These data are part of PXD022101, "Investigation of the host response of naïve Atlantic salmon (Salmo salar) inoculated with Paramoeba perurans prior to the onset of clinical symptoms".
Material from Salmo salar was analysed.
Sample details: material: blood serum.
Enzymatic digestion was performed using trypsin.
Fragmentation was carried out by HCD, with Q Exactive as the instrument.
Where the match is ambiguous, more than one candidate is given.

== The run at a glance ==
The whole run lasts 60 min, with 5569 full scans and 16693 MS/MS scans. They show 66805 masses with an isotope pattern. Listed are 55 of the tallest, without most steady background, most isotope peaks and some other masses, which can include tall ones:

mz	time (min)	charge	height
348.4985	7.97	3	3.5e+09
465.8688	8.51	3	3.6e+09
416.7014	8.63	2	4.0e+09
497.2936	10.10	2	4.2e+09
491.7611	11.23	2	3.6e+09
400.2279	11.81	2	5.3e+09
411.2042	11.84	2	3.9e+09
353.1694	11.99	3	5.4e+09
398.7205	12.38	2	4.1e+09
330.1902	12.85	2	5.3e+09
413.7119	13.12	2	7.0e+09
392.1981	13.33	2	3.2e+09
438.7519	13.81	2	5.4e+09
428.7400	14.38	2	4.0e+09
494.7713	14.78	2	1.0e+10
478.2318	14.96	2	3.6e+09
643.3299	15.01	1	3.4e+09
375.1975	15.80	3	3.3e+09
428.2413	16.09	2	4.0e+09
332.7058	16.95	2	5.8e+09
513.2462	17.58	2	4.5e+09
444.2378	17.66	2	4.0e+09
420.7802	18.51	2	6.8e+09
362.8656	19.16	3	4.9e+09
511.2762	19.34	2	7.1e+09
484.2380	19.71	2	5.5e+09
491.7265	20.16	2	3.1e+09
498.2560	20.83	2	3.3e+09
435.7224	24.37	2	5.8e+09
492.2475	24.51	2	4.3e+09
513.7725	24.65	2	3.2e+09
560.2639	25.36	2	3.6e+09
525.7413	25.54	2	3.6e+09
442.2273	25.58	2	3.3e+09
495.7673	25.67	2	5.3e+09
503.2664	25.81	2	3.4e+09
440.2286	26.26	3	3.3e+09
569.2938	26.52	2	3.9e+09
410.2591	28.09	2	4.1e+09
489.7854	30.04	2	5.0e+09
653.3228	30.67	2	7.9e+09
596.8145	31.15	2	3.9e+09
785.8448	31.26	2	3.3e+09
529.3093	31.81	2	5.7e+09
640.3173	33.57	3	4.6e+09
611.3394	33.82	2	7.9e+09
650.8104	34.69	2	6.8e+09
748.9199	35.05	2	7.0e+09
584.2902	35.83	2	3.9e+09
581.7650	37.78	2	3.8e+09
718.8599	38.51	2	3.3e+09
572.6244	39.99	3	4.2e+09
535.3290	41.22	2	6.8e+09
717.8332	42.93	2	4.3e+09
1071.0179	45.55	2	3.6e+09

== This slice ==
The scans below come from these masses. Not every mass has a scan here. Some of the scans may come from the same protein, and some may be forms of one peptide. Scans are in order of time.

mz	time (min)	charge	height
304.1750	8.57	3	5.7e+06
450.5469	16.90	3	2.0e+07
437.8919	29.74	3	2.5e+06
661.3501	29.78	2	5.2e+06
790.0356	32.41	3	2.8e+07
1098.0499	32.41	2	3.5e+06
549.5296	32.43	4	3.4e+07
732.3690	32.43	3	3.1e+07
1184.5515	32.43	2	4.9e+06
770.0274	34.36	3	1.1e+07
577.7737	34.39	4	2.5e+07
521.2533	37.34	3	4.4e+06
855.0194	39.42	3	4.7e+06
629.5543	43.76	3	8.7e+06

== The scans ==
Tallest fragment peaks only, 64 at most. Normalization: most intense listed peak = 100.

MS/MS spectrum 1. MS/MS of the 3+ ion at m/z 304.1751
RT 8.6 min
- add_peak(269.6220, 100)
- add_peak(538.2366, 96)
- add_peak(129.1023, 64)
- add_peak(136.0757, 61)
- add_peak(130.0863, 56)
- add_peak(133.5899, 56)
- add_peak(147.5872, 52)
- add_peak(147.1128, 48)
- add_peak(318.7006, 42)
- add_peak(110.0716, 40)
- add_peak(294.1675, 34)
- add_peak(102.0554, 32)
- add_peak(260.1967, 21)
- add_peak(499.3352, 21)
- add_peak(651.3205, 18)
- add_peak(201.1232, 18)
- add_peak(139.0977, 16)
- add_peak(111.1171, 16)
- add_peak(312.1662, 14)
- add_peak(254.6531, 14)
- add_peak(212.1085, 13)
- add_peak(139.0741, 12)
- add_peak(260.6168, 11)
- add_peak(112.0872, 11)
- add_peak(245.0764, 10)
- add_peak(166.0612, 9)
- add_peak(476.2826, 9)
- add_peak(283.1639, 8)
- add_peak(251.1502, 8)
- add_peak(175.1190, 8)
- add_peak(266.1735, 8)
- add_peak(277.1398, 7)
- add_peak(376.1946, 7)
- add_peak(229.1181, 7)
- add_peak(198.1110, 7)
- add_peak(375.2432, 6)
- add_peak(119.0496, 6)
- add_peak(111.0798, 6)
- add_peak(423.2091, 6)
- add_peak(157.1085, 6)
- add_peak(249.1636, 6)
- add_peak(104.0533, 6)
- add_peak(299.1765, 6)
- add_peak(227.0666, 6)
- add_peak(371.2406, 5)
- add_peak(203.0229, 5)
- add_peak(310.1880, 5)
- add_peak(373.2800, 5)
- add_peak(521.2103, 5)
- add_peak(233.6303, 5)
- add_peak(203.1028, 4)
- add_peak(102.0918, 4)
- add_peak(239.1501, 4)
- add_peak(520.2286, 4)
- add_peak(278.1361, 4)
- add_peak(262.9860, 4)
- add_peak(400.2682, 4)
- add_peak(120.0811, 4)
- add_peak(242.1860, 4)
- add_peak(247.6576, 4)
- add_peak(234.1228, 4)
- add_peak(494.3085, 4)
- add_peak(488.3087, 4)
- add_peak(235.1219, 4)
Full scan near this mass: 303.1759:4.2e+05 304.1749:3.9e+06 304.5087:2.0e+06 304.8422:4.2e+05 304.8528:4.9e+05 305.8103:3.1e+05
Labelled peaks:
y1 +K	147.1128
y2 +L	260.1967
y3 +I	373.2800
y4 +D	488.3087
b2 +RH	294.1675
b2 2+	147.5872
b3 +E	423.2091
b3 2+	212.1085
b4 +D	538.2366
b4 2+	269.6220
b5 +I	651.3205
y1-H2O	129.1023
y1-NH3	130.0863
y2-H2O	242.1860
b2-NH3	277.1398
b2-NH3 2+	139.0741
b3-H2O 2+	203.1028
b4-H2O	520.2286
b4-NH3	521.2103
b4-H2O 2+	260.6168
a2	266.1735
int(DI-CO)	201.1232
int(ED-H2O)	227.0666
int(DI)	229.1181
int(ED)	245.0764
immonium E	102.0554
immonium H	110.0716
immonium R-NH3	112.0872
What it could be:
1) RHEDILK, 99%
Source protein: trypsin (habp2, A0A1S3N3C0)

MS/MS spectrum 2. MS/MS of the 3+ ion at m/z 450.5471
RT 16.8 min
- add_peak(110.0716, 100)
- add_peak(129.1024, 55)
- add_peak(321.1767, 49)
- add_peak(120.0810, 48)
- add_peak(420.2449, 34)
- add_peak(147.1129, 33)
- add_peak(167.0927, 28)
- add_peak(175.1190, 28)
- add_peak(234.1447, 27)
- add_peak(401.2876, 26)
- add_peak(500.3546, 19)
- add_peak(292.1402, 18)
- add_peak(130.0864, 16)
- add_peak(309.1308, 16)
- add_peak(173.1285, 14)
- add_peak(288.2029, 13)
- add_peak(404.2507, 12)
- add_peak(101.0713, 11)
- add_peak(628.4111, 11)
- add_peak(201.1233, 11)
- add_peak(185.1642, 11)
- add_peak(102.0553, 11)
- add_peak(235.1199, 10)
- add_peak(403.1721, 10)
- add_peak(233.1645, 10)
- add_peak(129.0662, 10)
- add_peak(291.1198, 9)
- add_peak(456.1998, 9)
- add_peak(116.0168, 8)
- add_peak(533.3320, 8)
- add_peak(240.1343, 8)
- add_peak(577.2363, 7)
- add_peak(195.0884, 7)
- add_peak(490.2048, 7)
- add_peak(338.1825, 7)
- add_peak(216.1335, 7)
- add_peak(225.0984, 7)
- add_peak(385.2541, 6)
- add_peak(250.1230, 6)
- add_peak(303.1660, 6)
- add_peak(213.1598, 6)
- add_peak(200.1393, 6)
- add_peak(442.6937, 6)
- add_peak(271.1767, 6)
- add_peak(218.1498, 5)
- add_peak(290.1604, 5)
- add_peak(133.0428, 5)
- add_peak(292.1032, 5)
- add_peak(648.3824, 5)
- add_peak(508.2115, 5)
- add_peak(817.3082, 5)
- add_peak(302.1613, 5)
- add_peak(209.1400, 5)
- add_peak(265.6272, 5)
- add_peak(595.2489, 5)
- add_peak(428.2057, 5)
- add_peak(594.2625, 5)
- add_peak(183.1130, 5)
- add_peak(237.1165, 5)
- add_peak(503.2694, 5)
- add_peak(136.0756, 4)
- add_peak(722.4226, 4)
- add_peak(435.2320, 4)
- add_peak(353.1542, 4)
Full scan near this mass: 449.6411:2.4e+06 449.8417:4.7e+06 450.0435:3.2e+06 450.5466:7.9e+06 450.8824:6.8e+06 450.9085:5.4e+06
Labelled peaks:
y1 +K	147.1129
y2 +S	234.1447
y3 +S	321.1767
y4 +V	420.2449
y5 +L	533.3320
b3 +GNH	309.1308
b4 +F	456.1998
b8	817.3082
y1-H2O	129.1024
y1-NH3	130.0864
y2-H2O	216.1335
y3-H2O	303.1660
b3-H2O	291.1198
b3-NH3	292.1032
a4	428.2057
int(SL-CO)	173.1285
int(SL-H2O)	183.1130
int(LV-CO)	185.1642
int(SL)	201.1233
int(LV)	213.1598
immonium H	110.0716
immonium F	120.0810
immonium C(cam)	133.0428
What it could be:
1) GNHFC(+57.02)GGSLVSSK, 99%
Source protein: Hepatocyte growth factor-like protein isoform X1 (LOC106566001, A0A1S3LE48)

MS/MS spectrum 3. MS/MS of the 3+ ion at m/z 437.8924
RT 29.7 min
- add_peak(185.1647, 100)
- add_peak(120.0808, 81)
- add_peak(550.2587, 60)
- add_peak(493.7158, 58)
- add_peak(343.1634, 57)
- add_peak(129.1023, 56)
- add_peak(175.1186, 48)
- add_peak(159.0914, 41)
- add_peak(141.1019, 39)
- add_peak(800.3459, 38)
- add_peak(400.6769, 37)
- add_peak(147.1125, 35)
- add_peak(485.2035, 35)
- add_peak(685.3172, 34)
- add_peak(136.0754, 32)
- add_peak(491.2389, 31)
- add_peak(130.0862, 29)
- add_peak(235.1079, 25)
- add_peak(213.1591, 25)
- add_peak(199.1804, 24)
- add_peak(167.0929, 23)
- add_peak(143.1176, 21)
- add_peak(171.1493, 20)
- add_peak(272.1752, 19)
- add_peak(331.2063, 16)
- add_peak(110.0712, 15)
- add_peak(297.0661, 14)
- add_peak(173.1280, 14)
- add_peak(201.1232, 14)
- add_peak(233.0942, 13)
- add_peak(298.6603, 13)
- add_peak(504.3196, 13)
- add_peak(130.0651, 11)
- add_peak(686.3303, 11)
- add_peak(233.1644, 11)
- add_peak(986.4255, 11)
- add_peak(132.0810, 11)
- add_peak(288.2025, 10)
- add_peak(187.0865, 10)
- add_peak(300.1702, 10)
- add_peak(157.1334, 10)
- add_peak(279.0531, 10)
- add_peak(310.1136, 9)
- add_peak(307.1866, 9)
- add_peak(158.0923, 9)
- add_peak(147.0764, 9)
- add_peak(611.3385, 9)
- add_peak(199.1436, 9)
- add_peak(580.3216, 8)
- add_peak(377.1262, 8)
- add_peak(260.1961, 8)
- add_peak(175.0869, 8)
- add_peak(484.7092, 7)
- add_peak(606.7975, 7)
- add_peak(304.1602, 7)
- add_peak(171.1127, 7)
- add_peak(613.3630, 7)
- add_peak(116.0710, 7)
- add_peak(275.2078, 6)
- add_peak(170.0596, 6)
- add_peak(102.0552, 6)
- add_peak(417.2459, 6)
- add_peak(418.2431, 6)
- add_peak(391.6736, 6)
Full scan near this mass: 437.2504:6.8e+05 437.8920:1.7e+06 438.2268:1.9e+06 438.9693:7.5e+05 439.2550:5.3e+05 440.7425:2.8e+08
Labelled peaks:
y1 +R	175.1186
y3 +GV	331.2063
y4 +C(+57.02)	491.2389
y5 +H(+57.02)	685.3172
y5 2+	343.1634
y6 +D	800.3459
y6 2+	400.6769
y7 +W	986.4255
y7 2+	493.7158
y8 2+ +L	550.2587
y9 2+ +L	606.7975
b2 +VL	213.1591
y1-NH3	158.0923
y6-H2O 2+	391.6736
y7-H2O 2+	484.7092
y7-NH3 2+	485.2035
a2	185.1647
int(LW-CO)	272.1752
int(LW)	300.1702
int(DH(+57.02))	310.1136
immonium H	110.0712
immonium W	159.0914
What it could be:
1) VLLWDH(+57.02)C(+57.02)GVR, 75%
2) another sequence or form, 25%
Source protein: trypsin (habp2, A0A1S3N3C0), if the peptide is right

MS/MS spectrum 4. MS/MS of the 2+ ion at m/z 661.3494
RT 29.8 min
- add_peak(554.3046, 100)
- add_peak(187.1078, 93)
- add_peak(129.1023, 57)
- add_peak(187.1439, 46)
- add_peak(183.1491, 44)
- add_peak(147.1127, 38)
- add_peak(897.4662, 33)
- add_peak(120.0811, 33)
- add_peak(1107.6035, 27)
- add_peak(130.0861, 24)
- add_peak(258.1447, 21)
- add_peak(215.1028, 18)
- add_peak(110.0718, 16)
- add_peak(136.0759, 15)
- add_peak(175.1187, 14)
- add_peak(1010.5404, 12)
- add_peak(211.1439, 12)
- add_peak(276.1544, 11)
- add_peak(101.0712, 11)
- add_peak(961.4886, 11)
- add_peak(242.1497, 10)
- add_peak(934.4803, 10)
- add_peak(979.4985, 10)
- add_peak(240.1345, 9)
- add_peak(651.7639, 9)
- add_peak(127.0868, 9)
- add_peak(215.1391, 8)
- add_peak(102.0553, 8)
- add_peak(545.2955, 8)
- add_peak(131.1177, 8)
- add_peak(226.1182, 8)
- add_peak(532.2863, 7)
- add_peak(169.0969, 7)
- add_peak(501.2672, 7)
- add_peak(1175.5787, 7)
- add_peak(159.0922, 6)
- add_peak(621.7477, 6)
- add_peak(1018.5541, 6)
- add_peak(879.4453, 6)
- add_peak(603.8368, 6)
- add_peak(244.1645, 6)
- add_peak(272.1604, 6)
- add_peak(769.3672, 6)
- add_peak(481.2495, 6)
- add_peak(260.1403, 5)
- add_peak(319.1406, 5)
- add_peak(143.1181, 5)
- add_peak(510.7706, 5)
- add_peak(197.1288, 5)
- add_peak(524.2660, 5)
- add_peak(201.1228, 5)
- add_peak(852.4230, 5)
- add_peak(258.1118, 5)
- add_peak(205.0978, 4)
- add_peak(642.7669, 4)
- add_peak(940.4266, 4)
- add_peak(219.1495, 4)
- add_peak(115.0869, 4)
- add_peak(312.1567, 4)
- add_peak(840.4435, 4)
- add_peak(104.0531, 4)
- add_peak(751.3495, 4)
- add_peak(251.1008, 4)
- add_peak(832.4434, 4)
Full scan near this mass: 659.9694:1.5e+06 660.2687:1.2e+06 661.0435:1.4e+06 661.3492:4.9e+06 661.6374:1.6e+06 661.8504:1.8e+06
Labelled peaks:
y1 +K	147.1127
y7	840.4435
y8 +G	897.4662
y9 +I	1010.5404
y10 +P	1107.6035
y10 2+	554.3046
y11 2+ +V	603.8368
b2 +DV	215.1028
b3 +P	312.1567
y1-H2O	129.1023
y1-NH3	130.0861
y8-H2O	879.4453
y10-H2O 2+	545.2955
a2	187.1078
int(PI-CO)	183.1491
int(TI-CO)	187.1439
int(VP)	197.1288
int(TV)	201.1228
int(PI)	211.1439
int(TI)	215.1391
int(VE(+21.98))	251.1008
immonium Q	101.0712
What it could be:
1) DVPIGQTITVEK + a sodium ion in place of a proton (+21.982 Da) (site open), 90%
Source protein: trypsin (habp2, A0A1S3N3C0)

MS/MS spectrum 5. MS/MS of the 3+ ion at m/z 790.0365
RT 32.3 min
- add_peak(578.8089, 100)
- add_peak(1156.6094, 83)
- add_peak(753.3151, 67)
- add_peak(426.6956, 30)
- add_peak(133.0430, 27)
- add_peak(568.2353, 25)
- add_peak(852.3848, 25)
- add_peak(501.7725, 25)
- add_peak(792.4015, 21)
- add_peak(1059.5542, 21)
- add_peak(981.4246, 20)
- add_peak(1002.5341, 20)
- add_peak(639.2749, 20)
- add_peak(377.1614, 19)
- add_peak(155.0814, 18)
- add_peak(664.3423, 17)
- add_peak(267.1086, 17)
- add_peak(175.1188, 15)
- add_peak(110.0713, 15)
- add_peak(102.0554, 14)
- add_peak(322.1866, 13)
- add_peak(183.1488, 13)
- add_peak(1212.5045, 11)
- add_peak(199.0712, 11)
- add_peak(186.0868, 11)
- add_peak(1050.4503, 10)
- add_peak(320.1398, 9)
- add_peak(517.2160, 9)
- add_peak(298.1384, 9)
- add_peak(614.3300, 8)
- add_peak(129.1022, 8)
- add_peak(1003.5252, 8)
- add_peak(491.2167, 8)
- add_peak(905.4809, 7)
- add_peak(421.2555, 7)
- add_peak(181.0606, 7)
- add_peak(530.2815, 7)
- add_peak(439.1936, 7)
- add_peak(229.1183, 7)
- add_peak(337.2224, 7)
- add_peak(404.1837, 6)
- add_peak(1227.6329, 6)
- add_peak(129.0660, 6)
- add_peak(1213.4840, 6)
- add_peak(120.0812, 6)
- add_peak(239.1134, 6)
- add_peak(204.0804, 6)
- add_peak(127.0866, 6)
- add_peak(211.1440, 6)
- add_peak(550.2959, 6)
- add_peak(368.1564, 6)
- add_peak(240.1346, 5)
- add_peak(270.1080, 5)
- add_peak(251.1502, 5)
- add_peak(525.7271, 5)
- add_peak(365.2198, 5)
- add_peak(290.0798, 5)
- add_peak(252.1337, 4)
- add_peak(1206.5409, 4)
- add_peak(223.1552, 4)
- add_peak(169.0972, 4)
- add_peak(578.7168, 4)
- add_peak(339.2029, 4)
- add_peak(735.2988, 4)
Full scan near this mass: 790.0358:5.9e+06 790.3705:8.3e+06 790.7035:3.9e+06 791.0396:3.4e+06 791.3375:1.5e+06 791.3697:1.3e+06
Labelled peaks:
y1 +R	175.1188
y2 +F	322.1866
y3 +V	421.2555
y4 +E	550.2959
y5 +N	664.3423
y6 +Q	792.4015
y7 +L	905.4809
y8 +P	1002.5341
y8 2+	501.7725
y9 +G	1059.5542
y9 2+	530.2815
y10 +P	1156.6094
y10 2+	578.8089
y11 2+ +A	614.3300
b2 +HE	267.1086
b3 +T	368.1564
b4 +A	439.1936
b5 +E	568.2353
b6 +A	639.2749
b6 2+	320.1398
b7 +N	753.3151
b7 2+	377.1614
b8 +V	852.3848
b8 2+	426.6956
b9 +E	981.4246
b9 2+	491.2167
b11 +C(+57.02)A	1212.5045
b7-H2O	735.2988
a2	239.1134
int(PG-CO)	127.0866
int(PG)	155.0814
int(AP)	169.0972
int(PL-CO)	183.1488
int(AN)	186.0868
int(PL)	211.1440
int(VE)	229.1183
int(PGP)	252.1337
int(EC(+57.02))	290.0798
int(PLQ)	339.2029
int(PGPL)	365.2198
immonium E	102.0554
immonium H	110.0713
immonium F	120.0812
immonium C(cam)	133.0430
What it could be:
1) HETAEANVEC(+57.02)APGPLQNEVFR, 99%
Source protein: Kininogen-1 (LOC106613935, A0A1S3T6N2)

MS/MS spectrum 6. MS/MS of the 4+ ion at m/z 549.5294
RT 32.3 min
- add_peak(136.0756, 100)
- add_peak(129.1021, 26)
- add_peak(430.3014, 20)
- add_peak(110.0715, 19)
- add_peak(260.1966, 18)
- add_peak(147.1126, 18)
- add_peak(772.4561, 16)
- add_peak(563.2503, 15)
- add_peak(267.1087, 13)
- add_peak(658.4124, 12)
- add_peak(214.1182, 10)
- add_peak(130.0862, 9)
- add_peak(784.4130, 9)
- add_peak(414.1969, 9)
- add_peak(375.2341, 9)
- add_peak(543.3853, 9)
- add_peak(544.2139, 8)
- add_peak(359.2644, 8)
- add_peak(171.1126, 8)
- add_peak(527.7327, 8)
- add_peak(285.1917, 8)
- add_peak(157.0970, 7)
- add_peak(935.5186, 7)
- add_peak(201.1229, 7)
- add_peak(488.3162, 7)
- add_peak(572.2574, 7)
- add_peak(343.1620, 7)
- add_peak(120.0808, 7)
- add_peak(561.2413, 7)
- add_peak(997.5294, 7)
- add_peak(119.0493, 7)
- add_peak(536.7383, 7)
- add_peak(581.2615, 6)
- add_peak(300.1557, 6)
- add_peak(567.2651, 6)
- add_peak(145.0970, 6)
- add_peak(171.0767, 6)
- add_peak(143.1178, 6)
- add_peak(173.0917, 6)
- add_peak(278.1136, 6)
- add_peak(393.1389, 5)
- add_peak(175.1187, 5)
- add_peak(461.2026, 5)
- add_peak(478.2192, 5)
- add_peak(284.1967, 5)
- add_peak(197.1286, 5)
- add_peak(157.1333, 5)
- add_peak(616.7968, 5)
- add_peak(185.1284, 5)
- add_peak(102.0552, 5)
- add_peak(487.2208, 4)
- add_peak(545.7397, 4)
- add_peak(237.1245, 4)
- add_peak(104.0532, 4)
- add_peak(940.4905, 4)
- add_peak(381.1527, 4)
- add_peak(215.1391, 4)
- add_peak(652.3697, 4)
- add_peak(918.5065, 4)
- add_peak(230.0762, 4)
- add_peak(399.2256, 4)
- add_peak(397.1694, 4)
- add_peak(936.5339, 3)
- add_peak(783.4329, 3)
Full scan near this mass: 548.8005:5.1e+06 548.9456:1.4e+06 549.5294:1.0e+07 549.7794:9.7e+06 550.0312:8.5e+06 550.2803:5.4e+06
Labelled peaks:
y1 +K	147.1126
y2 +L	260.1966
y3 +V	359.2644
y4 +A	430.3014
y5 +I	543.3853
y6 +D	658.4124
y7 +N	772.4561
y8 +Y	935.5186
b2 +HE	267.1087
b3 +N	381.1527
b4 +Y	544.2139
b9 2+	545.7397
b10 2+ +A	581.2615
y1-H2O	129.1021
y1-NH3	130.0862
b9-H2O 2+	536.7383
b10-H2O 2+	572.2574
int(AV-CO)	143.1178
int(TA-CO)	145.0970
int(IA-CO)	157.1333
int(AV)	171.1126
int(TA)	173.0917
int(IA)	185.1284
int(ND)	230.0762
int(NY)	278.1136
int(IAV)	284.1967
int(DIA)	300.1557
int(NDI)	343.1620
int(YND)	393.1389
int(DIAV)	399.2256
int(NDIA)	414.1969
immonium E	102.0552
immonium H	110.0715
immonium Y	136.0756
What it could be:
1) HENYKETSTAVYNDIAVLK, 99%
Source protein: trypsin (habp2, A0A1S3N3C0)

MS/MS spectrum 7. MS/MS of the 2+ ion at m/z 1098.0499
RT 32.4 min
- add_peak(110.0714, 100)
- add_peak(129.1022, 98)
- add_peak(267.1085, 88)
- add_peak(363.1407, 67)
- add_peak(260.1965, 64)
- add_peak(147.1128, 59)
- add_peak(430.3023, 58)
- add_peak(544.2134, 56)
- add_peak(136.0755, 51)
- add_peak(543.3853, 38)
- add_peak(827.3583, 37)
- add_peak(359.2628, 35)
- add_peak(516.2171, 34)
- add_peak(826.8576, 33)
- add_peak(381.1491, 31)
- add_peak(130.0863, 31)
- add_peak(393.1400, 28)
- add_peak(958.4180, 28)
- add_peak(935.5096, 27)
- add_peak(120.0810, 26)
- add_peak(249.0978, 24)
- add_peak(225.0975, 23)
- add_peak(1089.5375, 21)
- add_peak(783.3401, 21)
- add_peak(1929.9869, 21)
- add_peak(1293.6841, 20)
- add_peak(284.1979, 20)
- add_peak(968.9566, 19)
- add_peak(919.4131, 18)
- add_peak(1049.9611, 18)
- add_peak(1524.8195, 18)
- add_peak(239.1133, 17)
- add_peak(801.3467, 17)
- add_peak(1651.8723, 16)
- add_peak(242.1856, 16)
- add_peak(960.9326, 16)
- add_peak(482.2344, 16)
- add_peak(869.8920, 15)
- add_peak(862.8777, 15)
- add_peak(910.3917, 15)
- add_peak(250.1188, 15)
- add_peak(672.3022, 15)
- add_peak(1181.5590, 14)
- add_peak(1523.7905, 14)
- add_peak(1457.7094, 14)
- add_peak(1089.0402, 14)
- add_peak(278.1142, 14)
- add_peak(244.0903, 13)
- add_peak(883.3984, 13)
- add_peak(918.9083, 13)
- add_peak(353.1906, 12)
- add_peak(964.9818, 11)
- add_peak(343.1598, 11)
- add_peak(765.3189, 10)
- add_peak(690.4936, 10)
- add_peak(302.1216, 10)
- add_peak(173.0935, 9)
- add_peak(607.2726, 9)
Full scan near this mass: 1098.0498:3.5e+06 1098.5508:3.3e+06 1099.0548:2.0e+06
The same neutral mass as scan 6, in a different charge state and at about the same time. The peaks in common include that scan's b3, b4, y1, y2, y3, y4, y5 and y8.
Labelled peaks:
y1 +K	147.1128
y2 +L	260.1965
y3 +V	359.2628
y4 +A	430.3023
y5 +I	543.3853
y8 +YND	935.5096
y12	1293.6841
y14 +ET	1523.7905
y15 +K	1651.8723
y17 2+ +NY	964.9818
b2 +HE	267.1085
b3 +N	381.1491
b4 +Y	544.2134
b5 +K	672.3022
b6 +E	801.3467
b14 2+	826.8576
b15 2+ +I	883.3984
b16 2+ +A	918.9083
y1-H2O	129.1022
y1-NH3	130.0863
y2-H2O	242.1856
b2-H2O	249.0978
b3-H2O	363.1407
b6-H2O	783.3401
b16-NH3 2+	910.3917
a2	239.1133
a4	516.2171
parent-H2O 2+	1089.0402
parent-NH3 2+	1089.5375
int(EN)	244.0903
int(NY-CO)	250.1188
int(NY)	278.1142
int(NDI)	343.1598
int(YND)	393.1400
immonium H	110.0714
immonium Y	136.0755
b14 2+ iso1	827.3583
b16 2+ iso1	919.4131
What it could be:
1) HENYKETSTAVYNDIAVLK, 99%
Source protein: trypsin (habp2, A0A1S3N3C0)

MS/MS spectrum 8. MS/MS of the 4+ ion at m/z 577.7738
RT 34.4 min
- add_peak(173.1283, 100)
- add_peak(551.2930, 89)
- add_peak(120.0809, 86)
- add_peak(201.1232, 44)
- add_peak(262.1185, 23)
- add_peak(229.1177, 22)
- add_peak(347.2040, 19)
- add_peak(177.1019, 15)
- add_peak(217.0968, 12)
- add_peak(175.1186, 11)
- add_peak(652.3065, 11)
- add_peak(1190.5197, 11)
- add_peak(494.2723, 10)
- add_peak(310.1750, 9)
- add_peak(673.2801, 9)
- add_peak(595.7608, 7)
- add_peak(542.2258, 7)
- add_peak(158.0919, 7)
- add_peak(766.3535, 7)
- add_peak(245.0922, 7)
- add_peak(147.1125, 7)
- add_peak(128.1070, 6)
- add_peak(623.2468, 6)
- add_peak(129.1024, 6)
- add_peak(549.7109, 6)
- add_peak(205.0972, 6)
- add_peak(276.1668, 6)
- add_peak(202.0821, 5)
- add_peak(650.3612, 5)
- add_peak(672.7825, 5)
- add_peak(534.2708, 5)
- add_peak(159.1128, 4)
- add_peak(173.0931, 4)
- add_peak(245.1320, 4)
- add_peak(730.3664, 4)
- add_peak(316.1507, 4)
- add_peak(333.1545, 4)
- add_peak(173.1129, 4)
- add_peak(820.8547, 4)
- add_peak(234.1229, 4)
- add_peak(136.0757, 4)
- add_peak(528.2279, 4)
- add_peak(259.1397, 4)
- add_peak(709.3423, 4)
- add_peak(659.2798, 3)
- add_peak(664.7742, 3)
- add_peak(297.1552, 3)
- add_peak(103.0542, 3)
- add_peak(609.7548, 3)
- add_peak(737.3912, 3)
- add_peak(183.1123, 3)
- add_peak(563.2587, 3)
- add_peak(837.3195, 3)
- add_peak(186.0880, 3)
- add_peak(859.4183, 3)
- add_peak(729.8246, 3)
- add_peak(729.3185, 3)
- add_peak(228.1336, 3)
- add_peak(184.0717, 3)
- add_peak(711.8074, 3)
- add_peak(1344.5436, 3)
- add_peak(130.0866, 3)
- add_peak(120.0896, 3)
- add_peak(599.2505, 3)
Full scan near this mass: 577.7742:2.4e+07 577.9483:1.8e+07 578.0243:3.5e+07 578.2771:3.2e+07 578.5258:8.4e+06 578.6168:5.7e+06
Labelled peaks:
y1 +R	175.1186
y2 +T	276.1668
y3 +A	347.2040
y4 +F	494.2723
y5 +G	551.2930
y6 +V	650.3612
y7 +S	737.3912
b2 +FN	262.1185
b3 +A	333.1545
b10 2+	549.7109
b11 2+ +F	623.2468
b12 +V	1344.5436
b12 2+	672.7825
b13 2+ +L	729.3185
y1-NH3	158.0919
y2-NH3	259.1397
y5-NH3	534.2708
b2-NH3	245.0922
b15-H2O 2+	820.8547
a2	234.1229
int(AT)	173.0931
int(GF-CO)	177.1019
int(NS-H2O)	184.0717
int(NA)	186.0880
int(NS)	202.0821
int(GF)	205.0972
int(LN)	228.1336
immonium F	120.0809
b13 2+ iso1	729.8246
What it could be:
1) FNADSDSSHHFVLNSVGFATR, 99%
Source protein: Kininogen-1 (LOC106613935, A0A1S3T6N2)

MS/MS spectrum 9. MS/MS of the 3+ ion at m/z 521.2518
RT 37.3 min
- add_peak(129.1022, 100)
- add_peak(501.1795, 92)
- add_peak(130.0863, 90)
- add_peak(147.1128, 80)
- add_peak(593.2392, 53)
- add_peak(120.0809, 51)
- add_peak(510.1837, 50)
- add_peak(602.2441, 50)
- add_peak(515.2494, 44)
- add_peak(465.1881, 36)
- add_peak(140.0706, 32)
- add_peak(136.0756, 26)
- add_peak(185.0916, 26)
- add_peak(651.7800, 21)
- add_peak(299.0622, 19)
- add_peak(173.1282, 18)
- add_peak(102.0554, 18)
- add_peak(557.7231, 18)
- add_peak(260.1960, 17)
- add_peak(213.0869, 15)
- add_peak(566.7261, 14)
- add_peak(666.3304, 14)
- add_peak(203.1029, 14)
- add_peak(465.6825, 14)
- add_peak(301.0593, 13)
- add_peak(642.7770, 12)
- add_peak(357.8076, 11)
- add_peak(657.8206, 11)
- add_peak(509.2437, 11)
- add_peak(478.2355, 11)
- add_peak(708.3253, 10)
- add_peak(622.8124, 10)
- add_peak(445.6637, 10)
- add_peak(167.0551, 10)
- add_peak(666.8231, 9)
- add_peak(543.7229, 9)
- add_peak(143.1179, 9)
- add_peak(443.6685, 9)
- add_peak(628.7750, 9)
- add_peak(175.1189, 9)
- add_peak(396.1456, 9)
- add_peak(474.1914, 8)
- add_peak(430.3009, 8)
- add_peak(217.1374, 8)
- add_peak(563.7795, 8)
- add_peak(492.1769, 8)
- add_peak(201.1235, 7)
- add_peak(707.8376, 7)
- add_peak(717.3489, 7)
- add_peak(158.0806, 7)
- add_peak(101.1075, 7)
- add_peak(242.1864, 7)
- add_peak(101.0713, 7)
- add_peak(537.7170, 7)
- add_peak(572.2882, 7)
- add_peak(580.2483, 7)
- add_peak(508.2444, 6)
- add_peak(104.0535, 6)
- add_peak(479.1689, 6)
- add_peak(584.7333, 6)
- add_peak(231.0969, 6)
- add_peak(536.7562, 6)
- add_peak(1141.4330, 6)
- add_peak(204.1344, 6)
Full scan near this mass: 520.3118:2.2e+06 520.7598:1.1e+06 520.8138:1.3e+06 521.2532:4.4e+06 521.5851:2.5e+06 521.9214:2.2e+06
Labelled peaks:
y1 +K	147.1128
y2 +L	260.1960
y4 +AV	430.3009
y10 2+	572.2882
y11 2+ +T	622.8124
y12 2+ +S	666.3304
b2 +ET	231.0969
y1-H2O	129.1022
y1-NH3	130.0863
y2-H2O	242.1864
y8-H2O 2+	478.2355
y10-NH3 2+	563.7795
y12-NH3 2+	657.8206
b2-H2O	213.0869
a1	102.0554
a2	203.1029
parent-H2O 3+	515.2494
immonium K	101.1075
immonium Y	136.0756
What it could be:
1) ETSTAVYNDIAVLK and a calcium ion in place of two protons (+37.947 Da), position not fixed by the fragments, 40%
2) another sequence or form, 60%
Source protein: trypsin (habp2, A0A1S3N3C0), if the peptide is right

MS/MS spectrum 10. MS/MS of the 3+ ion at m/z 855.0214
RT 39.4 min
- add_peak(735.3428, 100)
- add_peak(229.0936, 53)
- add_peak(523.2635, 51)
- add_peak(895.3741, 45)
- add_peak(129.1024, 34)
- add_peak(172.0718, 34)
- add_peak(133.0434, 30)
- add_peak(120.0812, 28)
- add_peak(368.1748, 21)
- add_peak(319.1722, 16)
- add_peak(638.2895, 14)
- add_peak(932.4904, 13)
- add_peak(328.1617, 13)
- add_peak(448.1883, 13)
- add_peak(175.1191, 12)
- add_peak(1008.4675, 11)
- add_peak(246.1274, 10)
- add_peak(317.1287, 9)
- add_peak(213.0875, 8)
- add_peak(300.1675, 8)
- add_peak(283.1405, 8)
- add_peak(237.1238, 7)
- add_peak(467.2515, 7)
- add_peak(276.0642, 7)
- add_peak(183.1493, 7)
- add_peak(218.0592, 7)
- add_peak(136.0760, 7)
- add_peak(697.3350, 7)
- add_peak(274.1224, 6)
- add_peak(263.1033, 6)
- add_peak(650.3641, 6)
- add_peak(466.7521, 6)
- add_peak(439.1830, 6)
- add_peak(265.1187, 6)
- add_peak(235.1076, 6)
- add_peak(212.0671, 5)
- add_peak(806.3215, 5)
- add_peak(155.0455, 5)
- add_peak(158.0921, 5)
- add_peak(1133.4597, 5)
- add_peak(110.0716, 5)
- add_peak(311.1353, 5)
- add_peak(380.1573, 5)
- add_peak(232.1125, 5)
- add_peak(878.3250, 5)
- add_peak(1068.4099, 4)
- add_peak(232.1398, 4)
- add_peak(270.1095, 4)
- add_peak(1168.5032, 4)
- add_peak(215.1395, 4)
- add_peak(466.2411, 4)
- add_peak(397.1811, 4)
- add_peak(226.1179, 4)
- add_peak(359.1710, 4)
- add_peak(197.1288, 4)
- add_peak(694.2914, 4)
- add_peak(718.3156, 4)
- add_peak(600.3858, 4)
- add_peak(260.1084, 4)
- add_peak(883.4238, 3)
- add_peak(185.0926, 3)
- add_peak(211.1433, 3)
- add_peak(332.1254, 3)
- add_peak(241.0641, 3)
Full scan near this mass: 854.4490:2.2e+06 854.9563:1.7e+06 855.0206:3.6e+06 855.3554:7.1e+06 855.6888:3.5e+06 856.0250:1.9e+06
Labelled peaks:
y1 +R	175.1191
y2 +G	232.1398
y3 +S	319.1722
y4 +F	466.2411
y5 +G	523.2635
y6 +D	638.2895
y7 +P	735.3428
y7 2+	368.1748
y8 +C(+57.02)	895.3741
y8 2+	448.1883
b2 +NG	172.0718
b3 +G	229.0936
b4 +V	328.1617
y1-NH3	158.0921
y7-NH3	718.3156
y7-H2O 2+	359.1710
y8-H2O 2+	439.1830
b2-NH3	155.0455
b3-NH3	212.0671
b4-NH3	311.1353
a4	300.1675
int(PD-CO)	185.0926
int(PD)	213.0875
int(VC(+57.02)-CO)	232.1125
int(FS)	235.1076
int(C(+57.02)L-CO)	246.1274
int(VC(+57.02))	260.1084
int(DF)	263.1033
int(PDG)	270.1095
int(C(+57.02)L)	274.1224
int(DC(+57.02))	276.0642
int(GVC(+57.02))	317.1287
immonium F	120.0812
immonium C(cam)	133.0434
What it could be:
1) NGGVC(+57.02)VKDGMDFDC(+57.02)LC(+57.02)PDGFSGR, 99%
Source protein: trypsin (habp2, A0A1S3N3C0)

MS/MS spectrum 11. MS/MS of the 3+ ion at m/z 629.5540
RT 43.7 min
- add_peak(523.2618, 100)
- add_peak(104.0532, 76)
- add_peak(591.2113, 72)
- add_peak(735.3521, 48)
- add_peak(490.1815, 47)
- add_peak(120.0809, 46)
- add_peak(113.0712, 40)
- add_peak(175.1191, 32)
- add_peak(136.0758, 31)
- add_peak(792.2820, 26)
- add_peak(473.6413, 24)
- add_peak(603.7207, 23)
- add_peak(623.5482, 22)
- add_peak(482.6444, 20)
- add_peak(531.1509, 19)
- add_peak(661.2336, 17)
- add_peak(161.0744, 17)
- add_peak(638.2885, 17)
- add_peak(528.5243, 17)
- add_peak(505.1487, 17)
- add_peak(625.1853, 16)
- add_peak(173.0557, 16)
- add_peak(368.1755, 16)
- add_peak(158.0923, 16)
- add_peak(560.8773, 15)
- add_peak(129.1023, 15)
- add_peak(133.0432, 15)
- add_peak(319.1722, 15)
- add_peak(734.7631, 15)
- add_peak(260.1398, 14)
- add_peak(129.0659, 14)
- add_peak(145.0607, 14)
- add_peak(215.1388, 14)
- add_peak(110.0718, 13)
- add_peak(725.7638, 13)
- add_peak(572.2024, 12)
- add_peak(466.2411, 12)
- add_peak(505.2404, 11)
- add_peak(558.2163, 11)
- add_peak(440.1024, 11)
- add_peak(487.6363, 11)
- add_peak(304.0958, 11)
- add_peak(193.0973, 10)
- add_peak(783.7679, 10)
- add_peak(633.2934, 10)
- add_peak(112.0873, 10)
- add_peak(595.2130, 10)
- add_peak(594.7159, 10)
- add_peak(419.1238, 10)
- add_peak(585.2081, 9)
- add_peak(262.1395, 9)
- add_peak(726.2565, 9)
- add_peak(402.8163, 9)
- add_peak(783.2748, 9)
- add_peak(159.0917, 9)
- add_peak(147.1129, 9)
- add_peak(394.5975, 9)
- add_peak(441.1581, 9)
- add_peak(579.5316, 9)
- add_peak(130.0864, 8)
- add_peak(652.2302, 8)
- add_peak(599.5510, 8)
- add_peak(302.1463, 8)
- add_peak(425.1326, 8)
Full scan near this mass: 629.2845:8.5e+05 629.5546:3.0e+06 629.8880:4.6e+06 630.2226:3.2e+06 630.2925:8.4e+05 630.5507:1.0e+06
Against scan 10, the neutral mass is about 676.40 Da lighter. Shared peaks include that scan's y1, y3, y4, y5, y6 and y7 2+.
Labelled peaks:
y1 +R	175.1191
y3 +SG	319.1722
y4 +F	466.2411
y5 +G	523.2618
y6 +D	638.2885
y7 2+ +P	368.1755
y11 2+	661.2336
y12 2+ +F	734.7631
y13 2+ +D	792.2820
y13 3+	528.5243
y14 3+ +M	572.2024
y15 3+ +G	591.2113
b2 +DG	173.0557
b3 +M	304.0958
b4 +D	419.1238
y1-NH3	158.0923
y3-NH3	302.1463
y11-H2O 2+	652.2302
y12-H2O 2+	725.7638
y12-NH3 2+	726.2565
y13-H2O 2+	783.2748
y13-NH3 2+	783.7679
a2	145.0607
parent-H2O 3+	623.5482
immonium M	104.0532
immonium R-NH3	112.0873
immonium F	120.0809
immonium C(cam)	133.0432
What it could be:
1) DGMDFDC(+57.02)LC(+57.02)PDGFSGR + a calcium ion in place of two protons (+37.947 Da) (site open), 90%
Source protein: trypsin (habp2, A0A1S3N3C0)

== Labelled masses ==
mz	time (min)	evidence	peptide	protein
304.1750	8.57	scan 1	RHEDILK	habp2
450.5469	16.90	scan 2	GNHFC(+57.02)GGSLVSSK	Hepatocyte growth factor-like protein isoform X1 (A0A1S3LE48)
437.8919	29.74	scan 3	VLLWDH(+57.02)C(+57.02)GVR (uncertain)	habp2, if the peptide is right
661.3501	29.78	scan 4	DVPIGQTITVEK with a sodium ion in place of a proton (+21.982 Da); the site is not settled	habp2
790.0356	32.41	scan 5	HETAEANVEC(+57.02)APGPLQNEVFR	Kininogen-1 (A0A1S3T6N2)
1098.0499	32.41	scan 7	HENYKETSTAVYNDIAVLK	habp2
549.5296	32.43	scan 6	HENYKETSTAVYNDIAVLK	habp2
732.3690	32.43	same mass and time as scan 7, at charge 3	HENYKETSTAVYNDIAVLK	habp2
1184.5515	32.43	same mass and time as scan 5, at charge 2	HETAEANVEC(+57.02)APGPLQNEVFR	Kininogen-1 (A0A1S3T6N2)
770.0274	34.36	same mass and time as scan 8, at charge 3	FNADSDSSHHFVLNSVGFATR	Kininogen-1 (A0A1S3T6N2)
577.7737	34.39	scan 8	FNADSDSSHHFVLNSVGFATR	Kininogen-1 (A0A1S3T6N2)
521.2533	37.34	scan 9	ETSTAVYNDIAVLK + a calcium ion in place of two protons (+37.947 Da) (site open) (only a guess)	habp2, if the peptide is right
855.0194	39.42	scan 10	NGGVC(+57.02)VKDGMDFDC(+57.02)LC(+57.02)PDGFSGR	habp2
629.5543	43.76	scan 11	DGMDFDC(+57.02)LC(+57.02)PDGFSGR + a calcium ion in place of two protons (+37.947 Da) (site open)	habp2

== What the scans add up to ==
- Scans 1, 4, 6, 7, 10 and 11: 5 peptides of trypsin (habp2, A0A1S3N3C0). These scans cover residues 46-52, 167-189, 447-458 and 462-480 of its 623 residues. Scans 3 and 9 may belong here too.
- Scans 5 and 8: 2 peptides of Kininogen-1 (LOC106613935, A0A1S3T6N2). These scans cover residues 172-192 and 246-266 of its 371 residues.